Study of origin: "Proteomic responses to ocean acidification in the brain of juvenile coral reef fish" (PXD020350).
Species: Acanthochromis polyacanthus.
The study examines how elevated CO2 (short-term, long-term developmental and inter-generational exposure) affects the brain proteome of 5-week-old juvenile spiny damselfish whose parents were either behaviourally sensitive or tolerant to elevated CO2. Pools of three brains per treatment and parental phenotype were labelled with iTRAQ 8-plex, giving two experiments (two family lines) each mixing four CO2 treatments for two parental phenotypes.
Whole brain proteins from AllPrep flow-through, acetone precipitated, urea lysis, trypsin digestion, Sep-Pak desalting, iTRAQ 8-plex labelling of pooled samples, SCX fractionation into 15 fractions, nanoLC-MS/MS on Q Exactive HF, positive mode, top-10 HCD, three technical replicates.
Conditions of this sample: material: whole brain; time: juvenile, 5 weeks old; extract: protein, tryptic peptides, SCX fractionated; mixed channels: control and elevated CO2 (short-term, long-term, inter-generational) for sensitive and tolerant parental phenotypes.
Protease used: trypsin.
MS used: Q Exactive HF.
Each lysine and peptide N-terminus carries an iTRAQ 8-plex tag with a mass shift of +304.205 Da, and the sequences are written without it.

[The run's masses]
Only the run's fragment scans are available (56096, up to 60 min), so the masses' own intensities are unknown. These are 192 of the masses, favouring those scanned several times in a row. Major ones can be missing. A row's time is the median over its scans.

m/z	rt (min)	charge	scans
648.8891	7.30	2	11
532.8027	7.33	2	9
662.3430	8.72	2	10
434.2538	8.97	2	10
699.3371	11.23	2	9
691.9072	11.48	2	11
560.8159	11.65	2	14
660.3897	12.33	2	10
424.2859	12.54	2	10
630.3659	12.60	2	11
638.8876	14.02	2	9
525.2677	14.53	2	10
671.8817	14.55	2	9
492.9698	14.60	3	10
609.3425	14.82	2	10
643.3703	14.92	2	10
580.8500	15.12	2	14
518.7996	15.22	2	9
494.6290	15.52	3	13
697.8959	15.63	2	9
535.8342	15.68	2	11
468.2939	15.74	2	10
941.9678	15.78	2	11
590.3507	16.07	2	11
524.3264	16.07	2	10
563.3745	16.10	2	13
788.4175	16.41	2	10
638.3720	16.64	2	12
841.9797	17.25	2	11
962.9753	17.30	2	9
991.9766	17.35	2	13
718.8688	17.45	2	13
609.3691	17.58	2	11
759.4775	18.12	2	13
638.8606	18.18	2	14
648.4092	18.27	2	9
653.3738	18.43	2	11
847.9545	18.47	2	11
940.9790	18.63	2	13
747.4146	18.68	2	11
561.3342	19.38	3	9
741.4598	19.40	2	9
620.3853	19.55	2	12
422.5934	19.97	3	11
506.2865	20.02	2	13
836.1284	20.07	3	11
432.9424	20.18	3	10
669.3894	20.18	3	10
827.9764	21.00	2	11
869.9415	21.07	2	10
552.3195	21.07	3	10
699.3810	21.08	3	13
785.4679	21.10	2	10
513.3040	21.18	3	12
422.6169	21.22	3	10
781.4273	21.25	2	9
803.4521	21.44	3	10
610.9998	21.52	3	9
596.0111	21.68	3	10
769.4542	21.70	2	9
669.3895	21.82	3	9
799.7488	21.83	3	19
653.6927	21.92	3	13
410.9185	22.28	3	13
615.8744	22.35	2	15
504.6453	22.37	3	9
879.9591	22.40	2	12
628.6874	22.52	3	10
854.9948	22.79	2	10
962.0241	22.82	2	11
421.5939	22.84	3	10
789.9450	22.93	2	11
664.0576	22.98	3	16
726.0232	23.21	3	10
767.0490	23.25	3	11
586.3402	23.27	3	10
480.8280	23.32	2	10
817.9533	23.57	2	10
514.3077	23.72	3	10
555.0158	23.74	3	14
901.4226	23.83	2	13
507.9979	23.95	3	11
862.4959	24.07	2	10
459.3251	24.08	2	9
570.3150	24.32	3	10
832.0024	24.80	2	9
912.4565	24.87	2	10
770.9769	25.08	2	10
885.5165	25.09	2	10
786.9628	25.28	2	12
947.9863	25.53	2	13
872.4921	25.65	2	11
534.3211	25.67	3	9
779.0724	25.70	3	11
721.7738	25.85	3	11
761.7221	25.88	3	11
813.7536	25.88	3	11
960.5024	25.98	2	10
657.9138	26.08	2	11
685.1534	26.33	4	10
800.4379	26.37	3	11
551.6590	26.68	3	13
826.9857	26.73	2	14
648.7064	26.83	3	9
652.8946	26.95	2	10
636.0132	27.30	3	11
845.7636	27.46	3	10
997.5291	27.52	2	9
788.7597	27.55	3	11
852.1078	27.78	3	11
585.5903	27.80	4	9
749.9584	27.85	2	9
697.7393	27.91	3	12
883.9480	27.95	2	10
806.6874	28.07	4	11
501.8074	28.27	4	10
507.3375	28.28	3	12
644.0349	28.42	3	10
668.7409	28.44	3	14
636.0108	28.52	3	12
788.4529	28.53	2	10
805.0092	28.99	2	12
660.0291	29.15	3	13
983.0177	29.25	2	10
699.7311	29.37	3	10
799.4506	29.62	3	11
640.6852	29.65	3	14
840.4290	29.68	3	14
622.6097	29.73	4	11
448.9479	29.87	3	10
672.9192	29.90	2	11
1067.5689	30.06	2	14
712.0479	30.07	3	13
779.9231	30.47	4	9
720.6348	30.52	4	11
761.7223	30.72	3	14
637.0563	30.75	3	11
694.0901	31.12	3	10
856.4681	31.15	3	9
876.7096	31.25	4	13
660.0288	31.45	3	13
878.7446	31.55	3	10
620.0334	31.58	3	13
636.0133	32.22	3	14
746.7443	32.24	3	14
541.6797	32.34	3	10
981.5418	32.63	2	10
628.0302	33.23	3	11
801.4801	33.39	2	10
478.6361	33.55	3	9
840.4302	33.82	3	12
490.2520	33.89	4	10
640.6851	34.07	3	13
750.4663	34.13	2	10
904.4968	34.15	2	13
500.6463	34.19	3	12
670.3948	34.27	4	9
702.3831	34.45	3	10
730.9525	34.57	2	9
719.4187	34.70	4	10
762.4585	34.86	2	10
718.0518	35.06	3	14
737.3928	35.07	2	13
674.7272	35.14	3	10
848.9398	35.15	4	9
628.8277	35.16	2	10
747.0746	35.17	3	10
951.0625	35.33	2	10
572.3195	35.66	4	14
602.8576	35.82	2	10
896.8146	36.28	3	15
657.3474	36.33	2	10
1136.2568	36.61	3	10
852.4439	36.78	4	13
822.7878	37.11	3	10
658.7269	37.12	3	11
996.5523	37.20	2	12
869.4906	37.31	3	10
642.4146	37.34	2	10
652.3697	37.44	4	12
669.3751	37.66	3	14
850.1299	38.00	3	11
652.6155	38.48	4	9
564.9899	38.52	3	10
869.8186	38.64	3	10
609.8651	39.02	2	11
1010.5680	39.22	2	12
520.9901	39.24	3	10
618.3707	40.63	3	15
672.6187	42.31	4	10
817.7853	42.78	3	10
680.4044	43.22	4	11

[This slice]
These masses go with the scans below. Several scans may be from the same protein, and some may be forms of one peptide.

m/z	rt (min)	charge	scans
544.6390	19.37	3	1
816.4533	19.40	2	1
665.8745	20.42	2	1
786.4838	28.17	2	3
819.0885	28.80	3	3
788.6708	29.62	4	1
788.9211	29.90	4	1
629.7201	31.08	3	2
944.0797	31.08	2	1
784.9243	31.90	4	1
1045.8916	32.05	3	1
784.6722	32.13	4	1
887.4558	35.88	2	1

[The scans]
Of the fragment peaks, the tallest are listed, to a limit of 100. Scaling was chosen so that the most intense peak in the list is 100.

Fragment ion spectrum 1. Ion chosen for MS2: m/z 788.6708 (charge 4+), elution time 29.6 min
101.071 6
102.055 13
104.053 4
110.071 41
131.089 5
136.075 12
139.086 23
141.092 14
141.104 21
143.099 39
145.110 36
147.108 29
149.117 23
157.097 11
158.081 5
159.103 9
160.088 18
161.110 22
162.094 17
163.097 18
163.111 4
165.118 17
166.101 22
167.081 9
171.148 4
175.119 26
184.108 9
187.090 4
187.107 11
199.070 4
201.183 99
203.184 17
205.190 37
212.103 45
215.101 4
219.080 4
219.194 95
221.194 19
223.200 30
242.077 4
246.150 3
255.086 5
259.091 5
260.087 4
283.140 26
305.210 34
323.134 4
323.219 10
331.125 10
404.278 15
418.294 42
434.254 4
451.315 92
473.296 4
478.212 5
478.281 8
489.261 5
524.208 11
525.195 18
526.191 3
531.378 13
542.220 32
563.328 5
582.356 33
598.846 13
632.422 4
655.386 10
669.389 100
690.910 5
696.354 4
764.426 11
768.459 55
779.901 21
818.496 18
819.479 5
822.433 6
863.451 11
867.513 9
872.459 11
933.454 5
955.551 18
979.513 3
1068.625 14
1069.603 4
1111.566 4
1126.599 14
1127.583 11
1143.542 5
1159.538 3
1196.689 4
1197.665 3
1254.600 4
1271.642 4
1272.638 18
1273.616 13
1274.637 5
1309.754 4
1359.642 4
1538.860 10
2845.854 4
Candidates, best first:
* LLTGEHIGALAM[Oxidation]SEPNAGSDVVSMK (0.99)
From: Isovaleryl-CoA dehydrogenase, mitochondrial (A0A3Q1G4K4)
Marked peaks: [(669.389, "y(3)"), (451.315, "y(1)"), (768.459, "y(4)"), (418.294, "b(1)"), (110.071, "immonium H"), (305.210, "whole tag"), (582.356, "y(2)"), (542.220, "int. PNAGSD"), (283.140, "int. PNA"), (955.551, "b(6)"), (818.496, "b(5)"), (1068.625, "b(7)"), (1126.599, "y(8)"), (598.846, "b(9)²⁺"), (102.055, "immonium E"), (531.378, "b(2)"), (764.426, "b(12)²⁺"), (863.451, "b(14)-H2O²⁺"), (872.459, "b(14)²⁺"), (331.125, "int. AGSD"), (655.386, "b(10)²⁺"), (867.513, "y(5)"), (478.281, "b(6)²⁺"), (690.910, "b(11)²⁺"), (563.328, "b(8)²⁺"), (632.422, "b(3)"), (1196.689, "b(9)"), (242.077, "int. GSD-H2O"), (260.087, "int. GSD"), (696.354, "y(11)-NH3²⁺"), (1069.603, "y(7)"), (104.053, "immonium M"), (1309.754, "b(10)")]

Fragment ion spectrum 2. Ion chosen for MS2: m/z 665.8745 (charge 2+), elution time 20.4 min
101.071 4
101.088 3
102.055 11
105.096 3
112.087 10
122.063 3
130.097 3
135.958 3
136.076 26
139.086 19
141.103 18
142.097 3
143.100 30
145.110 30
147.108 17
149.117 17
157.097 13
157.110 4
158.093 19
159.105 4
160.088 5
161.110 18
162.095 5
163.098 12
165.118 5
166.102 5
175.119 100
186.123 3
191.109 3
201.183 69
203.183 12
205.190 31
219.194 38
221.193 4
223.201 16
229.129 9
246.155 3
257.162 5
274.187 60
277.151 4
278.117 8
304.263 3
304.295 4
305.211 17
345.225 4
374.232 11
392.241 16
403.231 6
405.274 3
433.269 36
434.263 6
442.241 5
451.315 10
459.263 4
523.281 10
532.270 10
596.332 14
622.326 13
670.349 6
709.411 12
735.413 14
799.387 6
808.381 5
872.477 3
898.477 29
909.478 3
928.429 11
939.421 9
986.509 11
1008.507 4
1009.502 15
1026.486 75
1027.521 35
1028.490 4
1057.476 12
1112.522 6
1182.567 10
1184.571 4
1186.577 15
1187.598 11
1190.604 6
Candidates, best first:
* QYLYNVAR (0.99)
From: Isovaleryl-CoA dehydrogenase, mitochondrial (A0A3Q1G4K4)
Marked peaks: [(175.119, "y(1)"), (433.269, "b(1)"), (898.477, "y(7)"), (136.076, "immonium Y"), (158.093, "y(1)-NH3"), (305.211, "whole tag"), (735.413, "y(6)"), (596.332, "b(2)"), (622.326, "y(5)"), (709.411, "b(3)"), (986.509, "b(5)"), (112.087, "immonium R-NH3"), (229.129, "y(2)-NH3"), (442.241, "y(4)-NH3"), (101.071, "immonium Q"), (345.225, "y(3)"), (459.263, "y(4)"), (872.477, "b(4)"), (405.274, "a(1)"), (246.155, "y(2)")]
Probable co-eluting peptide: SMFEEEVR (2+, m/z 665.83): y(2) 274.187, y(3) 403.231, b(2) 523.281, y(4) 532.270, b(3) 670.349, b(4) 799.387, y(6) 808.381, b(5) 928.429, y(7) 939.421, b(6) 1057.476

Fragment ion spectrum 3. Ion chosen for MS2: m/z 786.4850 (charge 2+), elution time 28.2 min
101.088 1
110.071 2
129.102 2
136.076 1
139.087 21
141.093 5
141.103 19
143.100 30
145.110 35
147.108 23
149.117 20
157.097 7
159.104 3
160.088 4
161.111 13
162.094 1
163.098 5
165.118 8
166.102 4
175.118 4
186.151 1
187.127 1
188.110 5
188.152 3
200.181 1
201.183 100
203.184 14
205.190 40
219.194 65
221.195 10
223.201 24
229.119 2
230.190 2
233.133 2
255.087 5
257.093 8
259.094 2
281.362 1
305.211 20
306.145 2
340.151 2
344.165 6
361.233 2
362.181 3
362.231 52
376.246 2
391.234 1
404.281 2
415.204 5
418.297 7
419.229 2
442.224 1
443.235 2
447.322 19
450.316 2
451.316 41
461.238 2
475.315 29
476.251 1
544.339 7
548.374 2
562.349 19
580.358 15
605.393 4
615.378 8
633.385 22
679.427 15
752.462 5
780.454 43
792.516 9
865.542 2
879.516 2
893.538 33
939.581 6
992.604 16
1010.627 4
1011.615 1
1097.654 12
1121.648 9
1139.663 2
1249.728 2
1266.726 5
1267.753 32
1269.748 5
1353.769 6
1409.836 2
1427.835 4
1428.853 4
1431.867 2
Candidates, best first:
* GISAFIVEK (0.99)
From: Isovaleryl-CoA dehydrogenase, mitochondrial (A0A3Q1G4K4)
Marked peaks: [(362.231, "b(1)"), (780.454, "b(5)"), (451.316, "y(1)"), (893.538, "b(6)"), (475.315, "b(2)"), (633.385, "b(4)"), (305.211, "whole tag"), (562.349, "b(3)"), (447.322, "a(2)"), (992.604, "b(7)"), (580.358, "y(2)"), (679.427, "y(3)"), (1097.654, "y(7)"), (792.516, "y(4)"), (1121.648, "b(8)"), (615.378, "b(4)-H2O"), (544.339, "b(3)-H2O"), (939.581, "y(5)"), (752.462, "a(5)"), (605.393, "a(4)"), (1010.627, "y(6)"), (306.145, "int. SAF"), (419.229, "int. ISAF"), (865.542, "a(6)")]

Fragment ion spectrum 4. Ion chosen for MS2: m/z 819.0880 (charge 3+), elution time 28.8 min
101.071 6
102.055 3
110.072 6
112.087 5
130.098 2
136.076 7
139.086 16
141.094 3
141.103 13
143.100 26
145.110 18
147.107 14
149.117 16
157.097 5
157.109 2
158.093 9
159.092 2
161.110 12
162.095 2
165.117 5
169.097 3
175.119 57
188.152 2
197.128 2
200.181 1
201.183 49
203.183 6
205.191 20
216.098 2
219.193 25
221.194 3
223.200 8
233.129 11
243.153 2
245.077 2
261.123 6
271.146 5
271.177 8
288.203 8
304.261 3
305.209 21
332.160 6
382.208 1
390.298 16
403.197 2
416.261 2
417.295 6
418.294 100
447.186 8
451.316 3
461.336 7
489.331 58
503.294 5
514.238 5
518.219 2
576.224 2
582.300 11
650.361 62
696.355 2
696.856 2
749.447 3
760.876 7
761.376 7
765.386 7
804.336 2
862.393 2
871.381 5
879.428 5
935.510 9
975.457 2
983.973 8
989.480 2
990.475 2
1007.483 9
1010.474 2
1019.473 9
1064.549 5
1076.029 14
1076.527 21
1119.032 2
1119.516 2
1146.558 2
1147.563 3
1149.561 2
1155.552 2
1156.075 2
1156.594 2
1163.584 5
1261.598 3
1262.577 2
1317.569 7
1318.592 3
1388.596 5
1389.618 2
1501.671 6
Candidates, best first:
* LAPYADEIDRQNDFSQLR (0.99)
From: Isovaleryl-CoA dehydrogenase, mitochondrial (A0A3Q1G4K4)
Marked peaks: [(418.294, "b(1)"), (650.361, "y(5)"), (489.331, "b(2)"), (175.119, "y(1)"), (305.209, "whole tag"), (1076.527, "b(16)-NH3²⁺ isotope"), (390.298, "a(1)"), (1076.029, "b(16)-NH3²⁺"), (141.103, "int. AP-CO"), (582.300, "y(9)²⁺"), (233.129, "int. PY-CO"), (158.093, "y(1)-NH3"), (935.510, "b(6)"), (1019.473, "y(17)²⁺"), (1007.483, "y(8)"), (983.973, "y(16)²⁺"), (271.177, "y(2)-NH3"), (447.186, "int. PYAD"), (288.203, "y(2)"), (761.376, "y(12)²⁺ isotope"), (760.876, "y(12)²⁺"), (461.336, "a(2)"), (765.386, "y(6)"), (136.076, "immonium Y"), (261.123, "int. PY"), (332.160, "int. APY"), (101.071, "immonium Q"), (1064.549, "b(7)"), (879.428, "y(7)"), (112.087, "immonium R-NH3"), (514.238, "int. DRQN"), (1163.584, "y(9)"), (503.294, "y(4)"), (1147.563, "y(9)-NH3 isotope"), (102.055, "immonium E"), (169.097, "int. AP"), (1261.598, "y(10)-NH3"), (749.447, "b(4)"), (1146.558, "y(9)-NH3"), (990.475, "y(8)-NH3"), (403.197, "int. APYA"), (416.261, "y(3)"), (989.480, "y(8)-H2O"), (696.856, "y(11)²⁺ isotope"), (862.393, "y(7)-NH3"), (696.355, "y(11)²⁺"), (576.224, "int. PYADE"), (975.457, "y(16)-NH3²⁺"), (245.077, "int. DE"), (216.098, "int. SQ"), (157.109, "y(1)-H2O"), (1010.474, "y(17)-H2O²⁺")]

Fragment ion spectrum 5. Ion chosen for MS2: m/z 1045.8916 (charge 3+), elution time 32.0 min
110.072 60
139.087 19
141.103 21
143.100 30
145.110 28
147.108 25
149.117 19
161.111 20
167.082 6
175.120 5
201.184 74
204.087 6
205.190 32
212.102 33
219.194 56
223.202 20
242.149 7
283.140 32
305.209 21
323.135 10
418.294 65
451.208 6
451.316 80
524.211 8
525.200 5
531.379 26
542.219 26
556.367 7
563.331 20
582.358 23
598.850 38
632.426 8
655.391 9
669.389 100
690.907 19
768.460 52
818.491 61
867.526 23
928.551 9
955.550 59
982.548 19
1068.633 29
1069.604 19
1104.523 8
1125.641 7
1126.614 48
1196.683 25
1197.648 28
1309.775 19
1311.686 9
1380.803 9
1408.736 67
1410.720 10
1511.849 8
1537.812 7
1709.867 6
Against scan 1, this peptide measures about 16.00 Da lighter. The peaks in common include scan 1's b(10)²⁺, b(11)²⁺, y(1), y(2), y(3), y(4), y(5) and y(8).
Candidates, best first:
* LLTGEHIGALAMSEPNAGSDVVSMK (0.99)
From: Isovaleryl-CoA dehydrogenase, mitochondrial (A0A3Q1G4K4)
Marked peaks: [(669.389, "y(3)"), (451.316, "y(1)"), (1408.736, "y(11)"), (418.294, "b(1)"), (818.491, "b(5)"), (110.072, "immonium H"), (955.550, "b(6)"), (768.460, "y(4)"), (1126.614, "y(8)"), (598.850, "b(9)²⁺"), (212.102, "int. PN"), (283.140, "int. PNA"), (1068.633, "b(7)"), (1197.648, "y(9)"), (542.219, "int. PNAGSD"), (531.379, "b(2)"), (1196.683, "b(9)"), (867.526, "y(5)"), (582.358, "y(2)"), (305.209, "whole tag"), (563.331, "b(8)²⁺"), (982.548, "y(6)"), (690.907, "b(11)²⁺"), (1309.775, "b(10)"), (1380.803, "b(11)"), (655.391, "b(10)²⁺"), (1311.686, "y(10)"), (1511.849, "b(12)"), (632.426, "b(3)"), (1125.641, "b(8)"), (242.149, "int. IGA")]

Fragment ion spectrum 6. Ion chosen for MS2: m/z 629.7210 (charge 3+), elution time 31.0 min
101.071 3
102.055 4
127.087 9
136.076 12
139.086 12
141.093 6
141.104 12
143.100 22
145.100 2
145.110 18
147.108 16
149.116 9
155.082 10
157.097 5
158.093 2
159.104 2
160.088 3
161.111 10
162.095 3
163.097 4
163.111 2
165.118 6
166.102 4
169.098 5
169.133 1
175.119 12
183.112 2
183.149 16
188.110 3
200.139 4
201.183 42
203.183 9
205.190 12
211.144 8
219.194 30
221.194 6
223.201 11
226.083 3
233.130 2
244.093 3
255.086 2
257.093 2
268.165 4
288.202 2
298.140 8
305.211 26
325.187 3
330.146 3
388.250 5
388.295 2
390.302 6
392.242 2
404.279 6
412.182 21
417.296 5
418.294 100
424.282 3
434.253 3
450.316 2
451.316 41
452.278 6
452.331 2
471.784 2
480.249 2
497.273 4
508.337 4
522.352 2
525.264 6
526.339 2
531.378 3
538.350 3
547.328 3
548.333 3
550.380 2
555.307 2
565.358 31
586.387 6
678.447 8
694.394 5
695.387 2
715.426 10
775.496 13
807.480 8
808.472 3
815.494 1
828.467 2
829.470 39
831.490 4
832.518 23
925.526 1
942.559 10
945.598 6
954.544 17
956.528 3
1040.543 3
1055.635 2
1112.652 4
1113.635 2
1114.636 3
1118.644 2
Candidates, best first:
* IPAENILGPLNK (0.99)
From: Isovaleryl-CoA dehydrogenase, mitochondrial (A0A3Q1G4K4)
Marked peaks: [(418.294, "b(1)"), (451.316, "y(1)"), (829.470, "b(5)"), (565.358, "y(2)"), (305.211, "whole tag"), (832.518, "y(5)"), (412.182, "int. PAEN"), (775.496, "y(4)"), (715.426, "b(4)"), (942.559, "b(6)"), (298.140, "int. PAE"), (678.447, "y(3)"), (945.598, "y(6)"), (586.387, "b(3)"), (390.302, "a(1)"), (525.264, "int. PAENI"), (388.250, "y(4)²⁺"), (102.055, "immonium E"), (1112.652, "b(8)"), (268.165, "int. LGP"), (548.333, "y(2)-NH3"), (325.187, "int. PLN"), (1055.635, "b(7)"), (925.526, "b(6)-NH3"), (815.494, "y(5)-NH3")]

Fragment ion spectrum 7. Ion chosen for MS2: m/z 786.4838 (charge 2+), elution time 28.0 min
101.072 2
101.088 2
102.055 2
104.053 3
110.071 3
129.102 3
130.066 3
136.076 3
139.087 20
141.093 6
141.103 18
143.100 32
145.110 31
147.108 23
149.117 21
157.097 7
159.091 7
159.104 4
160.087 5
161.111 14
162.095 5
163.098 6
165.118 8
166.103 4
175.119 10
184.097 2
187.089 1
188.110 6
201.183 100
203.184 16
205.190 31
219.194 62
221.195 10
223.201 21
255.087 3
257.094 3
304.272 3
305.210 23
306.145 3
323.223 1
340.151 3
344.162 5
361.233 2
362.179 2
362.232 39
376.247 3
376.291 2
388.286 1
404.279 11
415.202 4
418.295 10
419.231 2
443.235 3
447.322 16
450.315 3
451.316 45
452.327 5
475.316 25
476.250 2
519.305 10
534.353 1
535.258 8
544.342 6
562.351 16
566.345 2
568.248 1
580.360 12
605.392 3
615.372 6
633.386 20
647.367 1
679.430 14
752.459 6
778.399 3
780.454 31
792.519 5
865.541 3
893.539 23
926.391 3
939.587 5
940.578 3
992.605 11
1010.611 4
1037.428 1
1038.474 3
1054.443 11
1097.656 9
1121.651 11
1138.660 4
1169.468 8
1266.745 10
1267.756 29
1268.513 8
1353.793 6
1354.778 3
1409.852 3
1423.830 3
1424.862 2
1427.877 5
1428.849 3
Same precursor as scan 3 and at about the same time. Shared peaks include that scan's b(8), y(1), y(2), y(3), y(4), y(5), y(6) and y(7).
Candidates, best first:
* GISAFIVEK (0.99)
From: Isovaleryl-CoA dehydrogenase, mitochondrial (A0A3Q1G4K4)
Marked peaks: [(451.316, "y(1)"), (362.232, "b(1)"), (780.454, "b(5)"), (475.316, "b(2)"), (893.539, "b(6)"), (305.210, "whole tag"), (633.386, "b(4)"), (562.351, "b(3)"), (447.322, "a(2)"), (679.430, "y(3)"), (580.360, "y(2)"), (1121.651, "b(8)"), (992.605, "b(7)"), (1097.656, "y(7)"), (752.459, "a(5)"), (615.372, "b(4)-H2O"), (544.342, "b(3)-H2O"), (939.587, "y(5)"), (792.519, "y(4)"), (1010.611, "y(6)"), (605.392, "a(4)"), (865.541, "a(6)"), (306.145, "int. SAF"), (102.055, "immonium E"), (419.231, "int. ISAF"), (534.353, "a(3)")]

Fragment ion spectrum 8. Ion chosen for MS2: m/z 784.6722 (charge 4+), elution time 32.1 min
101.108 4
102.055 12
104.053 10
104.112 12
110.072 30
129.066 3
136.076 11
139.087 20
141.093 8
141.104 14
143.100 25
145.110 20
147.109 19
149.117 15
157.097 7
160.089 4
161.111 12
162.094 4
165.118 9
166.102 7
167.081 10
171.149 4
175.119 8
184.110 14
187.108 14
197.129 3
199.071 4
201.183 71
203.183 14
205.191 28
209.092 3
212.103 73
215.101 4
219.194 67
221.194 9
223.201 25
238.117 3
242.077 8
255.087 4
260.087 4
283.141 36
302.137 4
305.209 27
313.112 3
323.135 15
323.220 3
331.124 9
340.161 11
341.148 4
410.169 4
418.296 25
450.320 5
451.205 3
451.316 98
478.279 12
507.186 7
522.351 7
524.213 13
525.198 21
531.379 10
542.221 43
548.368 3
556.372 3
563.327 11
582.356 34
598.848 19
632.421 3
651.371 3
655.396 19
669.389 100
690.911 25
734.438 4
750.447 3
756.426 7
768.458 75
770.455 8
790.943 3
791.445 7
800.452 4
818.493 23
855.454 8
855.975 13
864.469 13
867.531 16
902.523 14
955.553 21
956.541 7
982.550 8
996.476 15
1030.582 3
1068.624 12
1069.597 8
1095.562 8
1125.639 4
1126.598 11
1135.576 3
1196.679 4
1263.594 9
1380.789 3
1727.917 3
Same neutral mass as scan 5, at another charge and at about the same time. The peaks in common include scan 5's b(11)²⁺, y(1), y(2), y(3), y(4), y(5), y(6) and y(8).
Candidates, best first:
* LLTGEHIGALAMSEPNAGSDVVSMK (0.99)
From: Isovaleryl-CoA dehydrogenase, mitochondrial (A0A3Q1G4K4)
Marked peaks: [(669.389, "y(3)"), (451.316, "y(1)"), (768.458, "y(4)"), (212.103, "int. PN"), (542.221, "int. PNAGSD"), (283.141, "int. PNA"), (582.356, "y(2)"), (110.072, "immonium H"), (305.209, "whole tag"), (690.911, "b(11)²⁺"), (418.296, "b(1)"), (818.493, "b(5)"), (955.553, "b(6)"), (598.848, "b(9)²⁺"), (655.396, "b(10)²⁺"), (867.531, "y(5)"), (187.108, "int. VS"), (864.469, "b(14)²⁺"), (478.279, "b(6)²⁺"), (102.055, "immonium E"), (1068.624, "b(7)"), (340.161, "int. PNAG"), (563.327, "b(8)²⁺"), (1126.598, "y(8)"), (104.053, "immonium M"), (531.379, "b(2)"), (331.124, "int. AGSD"), (855.454, "b(14)-H2O²⁺"), (1069.597, "y(7)"), (982.550, "y(6)"), (242.077, "int. GSD-H2O"), (756.426, "b(12)²⁺"), (260.087, "int. GSD"), (1125.639, "b(8)"), (215.101, "int. DV"), (1196.679, "b(9)"), (1380.789, "b(11)"), (750.447, "y(4)-H2O"), (129.066, "int. GA"), (1727.917, "b(14)"), (651.371, "y(3)-H2O"), (632.421, "b(3)"), (790.943, "b(13)-H2O²⁺")]

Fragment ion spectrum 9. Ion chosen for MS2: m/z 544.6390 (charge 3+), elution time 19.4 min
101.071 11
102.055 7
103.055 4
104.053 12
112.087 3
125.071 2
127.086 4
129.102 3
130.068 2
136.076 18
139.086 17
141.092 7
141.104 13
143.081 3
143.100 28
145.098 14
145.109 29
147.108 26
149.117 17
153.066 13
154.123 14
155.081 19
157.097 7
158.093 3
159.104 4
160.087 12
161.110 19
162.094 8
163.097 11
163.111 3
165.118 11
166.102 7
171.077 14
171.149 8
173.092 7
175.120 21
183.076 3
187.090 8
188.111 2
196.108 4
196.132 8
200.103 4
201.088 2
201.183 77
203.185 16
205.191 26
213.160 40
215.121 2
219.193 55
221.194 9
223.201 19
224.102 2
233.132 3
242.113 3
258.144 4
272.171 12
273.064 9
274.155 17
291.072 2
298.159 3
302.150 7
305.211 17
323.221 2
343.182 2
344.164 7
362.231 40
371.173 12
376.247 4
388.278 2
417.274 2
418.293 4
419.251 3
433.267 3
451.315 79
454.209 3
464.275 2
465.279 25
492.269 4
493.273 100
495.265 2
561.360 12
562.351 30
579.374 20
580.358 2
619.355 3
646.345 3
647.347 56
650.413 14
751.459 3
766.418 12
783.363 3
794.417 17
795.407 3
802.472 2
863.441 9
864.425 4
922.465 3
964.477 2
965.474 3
Candidates, best first:
* GMPGFSTAQK (0.99)
From: Isovaleryl-CoA dehydrogenase, mitochondrial (A0A3Q1G4K4)
Marked peaks: [(493.273, "b(2)"), (451.315, "y(1)"), (647.347, "b(4)"), (362.231, "b(1)"), (562.351, "y(2)-NH3"), (465.279, "a(2)"), (579.374, "y(2)"), (305.211, "whole tag"), (794.417, "b(5)"), (650.413, "y(3)"), (104.053, "immonium M"), (766.418, "a(5)"), (561.360, "y(2)-H2O"), (101.071, "immonium Q"), (863.441, "b(6)-H2O"), (302.150, "int. PGF"), (751.459, "y(4)"), (619.355, "a(4)"), (964.477, "b(7)-H2O")]

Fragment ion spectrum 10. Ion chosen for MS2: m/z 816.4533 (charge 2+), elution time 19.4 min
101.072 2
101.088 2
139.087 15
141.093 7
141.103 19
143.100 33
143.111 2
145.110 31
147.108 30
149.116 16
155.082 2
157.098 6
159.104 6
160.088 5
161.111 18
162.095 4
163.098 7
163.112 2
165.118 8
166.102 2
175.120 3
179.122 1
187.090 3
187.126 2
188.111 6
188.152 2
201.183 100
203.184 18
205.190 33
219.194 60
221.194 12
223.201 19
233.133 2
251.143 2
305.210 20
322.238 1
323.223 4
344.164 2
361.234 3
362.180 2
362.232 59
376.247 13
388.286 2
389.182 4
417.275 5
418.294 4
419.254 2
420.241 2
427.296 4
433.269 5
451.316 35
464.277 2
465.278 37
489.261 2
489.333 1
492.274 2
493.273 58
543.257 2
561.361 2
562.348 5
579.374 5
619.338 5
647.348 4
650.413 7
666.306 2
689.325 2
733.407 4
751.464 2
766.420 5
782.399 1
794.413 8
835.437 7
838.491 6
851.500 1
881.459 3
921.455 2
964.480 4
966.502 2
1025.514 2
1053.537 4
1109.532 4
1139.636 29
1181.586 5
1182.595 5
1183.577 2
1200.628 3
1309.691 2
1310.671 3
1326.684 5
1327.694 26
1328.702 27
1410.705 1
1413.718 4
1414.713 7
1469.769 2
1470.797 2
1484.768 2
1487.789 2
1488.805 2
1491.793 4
The same neutral mass as scan 9, at another charge and at about the same time. Recurring here: scan 9's b(1), b(2), b(4), b(5), y(1), y(2), y(3) and y(4).
Candidates, best first:
* GMPGFSTAQK (0.99)
From: Isovaleryl-CoA dehydrogenase, mitochondrial (A0A3Q1G4K4)
Marked peaks: [(362.232, "b(1)"), (493.273, "b(2)"), (465.278, "a(2)"), (451.316, "y(1)"), (1139.636, "y(8)"), (305.210, "whole tag"), (794.413, "b(5)"), (650.413, "y(3)"), (838.491, "y(5)"), (579.374, "y(2)"), (1182.595, "b(9) isotope"), (1181.586, "b(9)"), (562.348, "y(2)-NH3"), (766.420, "a(5)"), (1053.537, "b(8)"), (647.348, "b(4)"), (964.480, "b(7)-H2O"), (389.182, "int. PGFS"), (881.459, "b(6)"), (751.464, "y(4)"), (561.361, "y(2)-H2O"), (101.072, "immonium Q")]

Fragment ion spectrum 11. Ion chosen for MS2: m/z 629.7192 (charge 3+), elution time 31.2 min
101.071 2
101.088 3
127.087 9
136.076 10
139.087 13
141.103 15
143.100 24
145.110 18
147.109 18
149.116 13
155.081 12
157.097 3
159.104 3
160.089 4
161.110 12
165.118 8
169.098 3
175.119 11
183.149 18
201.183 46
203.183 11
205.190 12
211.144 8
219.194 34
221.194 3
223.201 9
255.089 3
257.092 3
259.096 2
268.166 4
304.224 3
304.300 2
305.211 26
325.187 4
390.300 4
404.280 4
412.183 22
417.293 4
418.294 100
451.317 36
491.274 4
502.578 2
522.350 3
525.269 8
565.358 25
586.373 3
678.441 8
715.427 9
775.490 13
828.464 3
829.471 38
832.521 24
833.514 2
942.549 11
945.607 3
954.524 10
The same precursor as scan 6 and at about the same time. Shared peaks include scan 6's b(5), b(6), y(1), y(2), y(3), y(4), y(5) and y(6).
Candidates, best first:
* IPAENILGPLNK (0.99)
From: Isovaleryl-CoA dehydrogenase, mitochondrial (A0A3Q1G4K4)
Marked peaks: [(418.294, "b(1)"), (829.471, "b(5)"), (451.317, "y(1)"), (305.211, "whole tag"), (565.358, "y(2)"), (832.521, "y(5)"), (412.183, "int. PAEN"), (775.490, "y(4)"), (942.549, "b(6)"), (715.427, "b(4)"), (678.441, "y(3)"), (325.187, "int. PLN"), (390.300, "a(1)"), (268.166, "int. LGP"), (945.607, "y(6)")]

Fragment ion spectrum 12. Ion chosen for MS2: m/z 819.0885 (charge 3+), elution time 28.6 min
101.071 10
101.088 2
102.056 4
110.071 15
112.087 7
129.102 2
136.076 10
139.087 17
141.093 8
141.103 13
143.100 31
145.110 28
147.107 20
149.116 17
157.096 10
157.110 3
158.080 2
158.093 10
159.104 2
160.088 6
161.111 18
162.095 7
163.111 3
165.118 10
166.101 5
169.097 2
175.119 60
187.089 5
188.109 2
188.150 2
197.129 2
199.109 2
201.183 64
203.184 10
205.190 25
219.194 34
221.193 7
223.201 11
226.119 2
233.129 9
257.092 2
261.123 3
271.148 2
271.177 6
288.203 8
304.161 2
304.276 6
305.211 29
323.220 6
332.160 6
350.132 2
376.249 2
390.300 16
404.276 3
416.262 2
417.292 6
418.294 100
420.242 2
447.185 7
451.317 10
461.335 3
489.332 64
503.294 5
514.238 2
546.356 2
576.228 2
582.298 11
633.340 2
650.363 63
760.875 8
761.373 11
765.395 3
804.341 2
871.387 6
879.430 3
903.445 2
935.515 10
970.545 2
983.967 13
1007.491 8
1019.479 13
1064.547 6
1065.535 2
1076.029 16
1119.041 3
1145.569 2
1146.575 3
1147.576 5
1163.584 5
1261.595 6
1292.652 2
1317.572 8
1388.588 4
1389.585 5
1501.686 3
The same precursor as scan 4 and at about the same time. Recurring here: that scan's y(6), y(7), y(8), y(9), y(9)²⁺, y(12)²⁺, y(16)²⁺ and y(17)²⁺.
Candidates, best first:
* LAPYADEIDRQNDFSQLR (0.99)
From: Isovaleryl-CoA dehydrogenase, mitochondrial (A0A3Q1G4K4)
Marked peaks: [(418.294, "b(1)"), (489.332, "b(2)"), (650.363, "y(5)"), (175.119, "y(1)"), (305.211, "whole tag"), (390.300, "a(1)"), (1076.029, "b(16)-NH3²⁺"), (983.967, "y(16)²⁺"), (1019.479, "y(17)²⁺"), (141.103, "int. AP-CO"), (582.298, "y(9)²⁺"), (761.373, "y(12)²⁺ isotope"), (136.076, "immonium Y"), (101.071, "immonium Q"), (935.515, "b(6)"), (158.093, "y(1)-NH3"), (233.129, "int. PY-CO"), (288.203, "y(2)"), (1007.491, "y(8)"), (760.875, "y(12)²⁺"), (112.087, "immonium R-NH3"), (447.185, "int. PYAD"), (271.177, "y(2)-NH3"), (1261.595, "y(10)-NH3"), (332.160, "int. APY"), (1064.547, "b(7)"), (1163.584, "y(9)"), (503.294, "y(4)"), (102.056, "immonium E"), (461.335, "a(2)"), (261.123, "int. PY"), (879.430, "y(7)"), (157.110, "y(1)-H2O"), (765.395, "y(6)"), (1146.575, "y(9)-NH3"), (1292.652, "b(9)"), (514.238, "int. DRQN"), (576.228, "int. PYADE"), (903.445, "b(13)²⁺"), (350.132, "int. YAD"), (1145.569, "y(9)-H2O"), (169.097, "int. AP"), (416.262, "y(3)"), (633.340, "y(5)-NH3")]

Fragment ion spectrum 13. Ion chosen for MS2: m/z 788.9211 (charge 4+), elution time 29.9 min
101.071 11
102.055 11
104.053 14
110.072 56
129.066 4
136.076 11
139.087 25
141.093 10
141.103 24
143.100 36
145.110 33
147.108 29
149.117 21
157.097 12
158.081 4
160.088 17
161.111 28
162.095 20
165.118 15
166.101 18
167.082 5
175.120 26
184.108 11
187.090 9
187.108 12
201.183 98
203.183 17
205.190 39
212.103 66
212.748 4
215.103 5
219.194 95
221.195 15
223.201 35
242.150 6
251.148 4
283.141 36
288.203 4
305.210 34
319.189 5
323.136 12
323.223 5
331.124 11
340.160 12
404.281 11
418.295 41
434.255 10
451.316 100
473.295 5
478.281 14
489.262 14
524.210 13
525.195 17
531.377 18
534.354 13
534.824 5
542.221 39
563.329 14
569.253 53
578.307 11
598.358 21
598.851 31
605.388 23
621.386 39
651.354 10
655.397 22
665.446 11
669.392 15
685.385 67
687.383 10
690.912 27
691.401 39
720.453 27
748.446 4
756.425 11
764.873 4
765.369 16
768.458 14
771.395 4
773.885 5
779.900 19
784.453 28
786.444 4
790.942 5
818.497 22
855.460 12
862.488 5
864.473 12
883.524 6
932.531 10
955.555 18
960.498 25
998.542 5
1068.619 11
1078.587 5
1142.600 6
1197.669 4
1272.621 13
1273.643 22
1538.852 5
Candidates, best first:
* LLTGEHIGALAMSEPNAGSDVVSM[Oxidation]K with an M+1 precursor (0.95)
From: Isovaleryl-CoA dehydrogenase, mitochondrial (A0A3Q1G4K4)
Marked peaks: [(451.316, "y(1)"), (685.385, "y(3)"), (110.072, "immonium H"), (418.295, "b(1)"), (621.386, "y(3)-CH4SO"), (542.221, "int. PNAGSD"), (283.141, "int. PNA"), (305.210, "whole tag"), (598.851, "b(9)²⁺"), (784.453, "y(4)"), (720.453, "y(4)-CH4SO"), (690.912, "b(11)²⁺"), (818.497, "b(5)"), (655.397, "b(10)²⁺"), (598.358, "y(2)"), (955.555, "b(6)"), (531.377, "b(2)"), (563.329, "b(8)²⁺"), (478.281, "b(6)²⁺"), (104.053, "immonium M"), (534.354, "y(2)-CH4SO"), (864.473, "b(14)²⁺"), (855.460, "b(14)-H2O²⁺"), (340.160, "int. PNAG"), (756.425, "b(12)²⁺"), (331.124, "int. AGSD"), (102.055, "immonium E"), (1068.619, "b(7)"), (242.150, "int. IGA"), (883.524, "y(5)"), (1142.600, "y(8)"), (534.824, "b(7)²⁺"), (998.542, "y(6)"), (790.942, "b(13)-H2O²⁺")]

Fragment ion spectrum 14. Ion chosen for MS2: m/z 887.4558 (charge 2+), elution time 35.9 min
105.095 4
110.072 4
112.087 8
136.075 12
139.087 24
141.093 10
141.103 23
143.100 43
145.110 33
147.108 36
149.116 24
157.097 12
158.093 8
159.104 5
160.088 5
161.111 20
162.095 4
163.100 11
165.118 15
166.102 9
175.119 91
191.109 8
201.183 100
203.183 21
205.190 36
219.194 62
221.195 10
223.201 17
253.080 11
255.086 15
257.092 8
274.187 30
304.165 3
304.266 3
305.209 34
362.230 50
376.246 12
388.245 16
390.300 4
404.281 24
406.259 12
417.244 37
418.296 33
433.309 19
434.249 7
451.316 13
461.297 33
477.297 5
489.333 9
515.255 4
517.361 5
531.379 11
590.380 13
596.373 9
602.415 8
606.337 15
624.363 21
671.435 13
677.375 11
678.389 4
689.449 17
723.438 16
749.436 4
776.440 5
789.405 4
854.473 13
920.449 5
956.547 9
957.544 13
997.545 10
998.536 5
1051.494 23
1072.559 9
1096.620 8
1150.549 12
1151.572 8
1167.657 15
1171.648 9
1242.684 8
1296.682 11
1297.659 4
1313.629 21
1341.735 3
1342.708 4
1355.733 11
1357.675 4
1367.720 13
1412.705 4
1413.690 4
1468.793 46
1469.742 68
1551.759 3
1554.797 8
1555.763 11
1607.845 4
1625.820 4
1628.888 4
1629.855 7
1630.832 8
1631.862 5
Candidates, best first:
* GVYVMMSGLDLER (0.90)
From: Isovaleryl-CoA dehydrogenase, mitochondrial (A0A3Q1G4K4)
Marked peaks: [(175.119, "y(1)"), (362.230, "b(1)"), (417.244, "y(3)"), (305.209, "whole tag"), (461.297, "b(2)"), (1051.494, "y(9)"), (624.363, "b(3)"), (1313.629, "y(11)"), (433.309, "a(2)"), (723.438, "b(4)"), (854.473, "b(5)"), (1150.549, "y(10)"), (136.075, "immonium Y"), (1072.559, "b(7)"), (596.373, "a(3)"), (112.087, "immonium R-NH3"), (158.093, "y(1)-NH3"), (920.449, "y(8)"), (1412.705, "y(12)"), (789.405, "y(7)"), (1357.675, "b(10)"), (515.255, "y(4)-NH3"), (304.165, "y(2)")]

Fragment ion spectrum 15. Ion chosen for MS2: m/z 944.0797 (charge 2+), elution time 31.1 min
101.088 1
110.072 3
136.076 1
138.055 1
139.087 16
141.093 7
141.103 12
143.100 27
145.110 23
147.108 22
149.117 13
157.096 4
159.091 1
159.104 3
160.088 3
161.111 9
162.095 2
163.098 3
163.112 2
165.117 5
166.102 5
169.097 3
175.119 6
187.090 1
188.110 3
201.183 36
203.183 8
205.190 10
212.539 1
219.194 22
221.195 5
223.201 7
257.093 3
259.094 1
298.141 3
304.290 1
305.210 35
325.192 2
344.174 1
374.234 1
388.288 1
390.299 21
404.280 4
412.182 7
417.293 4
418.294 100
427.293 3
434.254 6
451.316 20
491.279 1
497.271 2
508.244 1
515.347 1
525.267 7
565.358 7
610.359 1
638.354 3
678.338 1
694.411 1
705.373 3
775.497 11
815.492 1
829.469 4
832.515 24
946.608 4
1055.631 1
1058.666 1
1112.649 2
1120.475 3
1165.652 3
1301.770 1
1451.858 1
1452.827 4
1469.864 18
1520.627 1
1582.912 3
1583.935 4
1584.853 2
The same neutral mass as scan 6, at another charge and at about the same time. The peaks in common include that scan's b(1), b(5), b(7), b(8), y(1), y(2), y(4) and y(5).
Candidates, best first:
* IPAENILGPLNK (0.99)
From: Isovaleryl-CoA dehydrogenase, mitochondrial (A0A3Q1G4K4)
Marked peaks: [(418.294, "b(1)"), (305.210, "whole tag"), (832.515, "y(5)"), (390.299, "a(1)"), (451.316, "y(1)"), (1469.864, "y(11)"), (775.497, "y(4)"), (565.358, "y(2)"), (525.267, "int. PAENI"), (412.182, "int. PAEN"), (829.469, "b(5)"), (1452.827, "y(11)-NH3"), (298.141, "int. PAE"), (1112.649, "b(8)"), (815.492, "y(5)-NH3"), (1055.631, "b(7)"), (1451.858, "y(11)-H2O"), (1301.770, "y(9)"), (515.347, "b(2)")]

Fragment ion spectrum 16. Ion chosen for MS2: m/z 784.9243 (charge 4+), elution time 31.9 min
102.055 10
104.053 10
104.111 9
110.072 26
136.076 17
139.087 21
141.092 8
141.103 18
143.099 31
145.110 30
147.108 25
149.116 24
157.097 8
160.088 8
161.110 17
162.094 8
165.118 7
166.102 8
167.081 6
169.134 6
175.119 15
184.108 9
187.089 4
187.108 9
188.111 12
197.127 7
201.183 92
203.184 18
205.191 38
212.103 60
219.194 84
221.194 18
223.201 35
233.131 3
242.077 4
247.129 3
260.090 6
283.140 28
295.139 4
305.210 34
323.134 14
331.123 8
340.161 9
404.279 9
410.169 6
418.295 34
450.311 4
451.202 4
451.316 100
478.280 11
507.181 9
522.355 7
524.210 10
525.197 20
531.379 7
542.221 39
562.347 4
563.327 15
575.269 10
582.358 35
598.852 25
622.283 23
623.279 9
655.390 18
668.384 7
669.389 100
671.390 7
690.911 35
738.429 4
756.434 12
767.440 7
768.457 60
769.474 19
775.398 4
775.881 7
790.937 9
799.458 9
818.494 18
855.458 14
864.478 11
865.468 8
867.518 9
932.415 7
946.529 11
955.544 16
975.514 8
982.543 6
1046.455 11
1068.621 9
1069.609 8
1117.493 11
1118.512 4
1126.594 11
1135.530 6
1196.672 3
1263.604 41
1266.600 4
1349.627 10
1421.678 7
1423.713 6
Candidates, best first:
* LLTGEHIGALAMSEPNAGSDVVSMK with an M+1 precursor (0.95)
From: Isovaleryl-CoA dehydrogenase, mitochondrial (A0A3Q1G4K4)
Marked peaks: [(451.316, "y(1)"), (669.389, "y(3)"), (768.457, "y(4)"), (542.221, "int. PNAGSD"), (690.911, "b(11)²⁺"), (582.358, "y(2)"), (418.295, "b(1)"), (305.210, "whole tag"), (283.140, "int. PNA"), (110.072, "immonium H"), (598.852, "b(9)²⁺"), (818.494, "b(5)"), (655.390, "b(10)²⁺"), (955.544, "b(6)"), (563.327, "b(8)²⁺"), (855.458, "b(14)-H2O²⁺"), (756.434, "b(12)²⁺"), (864.478, "b(14)²⁺"), (1126.594, "y(8)"), (478.280, "b(6)²⁺"), (104.053, "immonium M"), (102.055, "immonium E"), (867.518, "y(5)"), (340.161, "int. PNAG"), (1068.621, "b(7)"), (790.937, "b(13)-H2O²⁺"), (331.123, "int. AGSD"), (531.379, "b(2)"), (982.543, "y(6)"), (1196.672, "b(9)")]

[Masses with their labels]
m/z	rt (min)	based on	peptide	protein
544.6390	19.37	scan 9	GMPGFSTAQK	Isovaleryl-CoA dehydrogenase, mitochondrial (A0A3Q1G4K4)
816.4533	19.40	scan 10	GMPGFSTAQK	Isovaleryl-CoA dehydrogenase, mitochondrial (A0A3Q1G4K4)
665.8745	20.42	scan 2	QYLYNVAR	Isovaleryl-CoA dehydrogenase, mitochondrial (A0A3Q1G4K4)
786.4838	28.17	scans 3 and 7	GISAFIVEK	Isovaleryl-CoA dehydrogenase, mitochondrial (A0A3Q1G4K4)
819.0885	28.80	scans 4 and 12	LAPYADEIDRQNDFSQLR	Isovaleryl-CoA dehydrogenase, mitochondrial (A0A3Q1G4K4)
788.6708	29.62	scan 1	LLTGEHIGALAM[Oxidation]SEPNAGSDVVSMK	Isovaleryl-CoA dehydrogenase, mitochondrial (A0A3Q1G4K4)
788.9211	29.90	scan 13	LLTGEHIGALAMSEPNAGSDVVSM[Oxidation]K with an M+1 precursor	Isovaleryl-CoA dehydrogenase, mitochondrial (A0A3Q1G4K4)
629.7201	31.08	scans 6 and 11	IPAENILGPLNK	Isovaleryl-CoA dehydrogenase, mitochondrial (A0A3Q1G4K4)
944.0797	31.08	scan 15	IPAENILGPLNK	Isovaleryl-CoA dehydrogenase, mitochondrial (A0A3Q1G4K4)
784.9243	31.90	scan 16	LLTGEHIGALAMSEPNAGSDVVSMK with an M+1 precursor	Isovaleryl-CoA dehydrogenase, mitochondrial (A0A3Q1G4K4)
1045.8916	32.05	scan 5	LLTGEHIGALAMSEPNAGSDVVSMK	Isovaleryl-CoA dehydrogenase, mitochondrial (A0A3Q1G4K4)
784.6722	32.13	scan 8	LLTGEHIGALAMSEPNAGSDVVSMK	Isovaleryl-CoA dehydrogenase, mitochondrial (A0A3Q1G4K4)
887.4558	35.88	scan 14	GVYVMMSGLDLER	Isovaleryl-CoA dehydrogenase, mitochondrial (A0A3Q1G4K4)

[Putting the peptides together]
- Scans 1, 2, 3, 4, 5, 6, 7, 8, 9, 10, 11, 12, 13, 14, 15 and 16: 7 peptides of Isovaleryl-CoA dehydrogenase, mitochondrial (A0A3Q1G4K4). These scans cover residues 57-74, 149-173, 215-233, 254-278 and 332-339 of its 417 residues.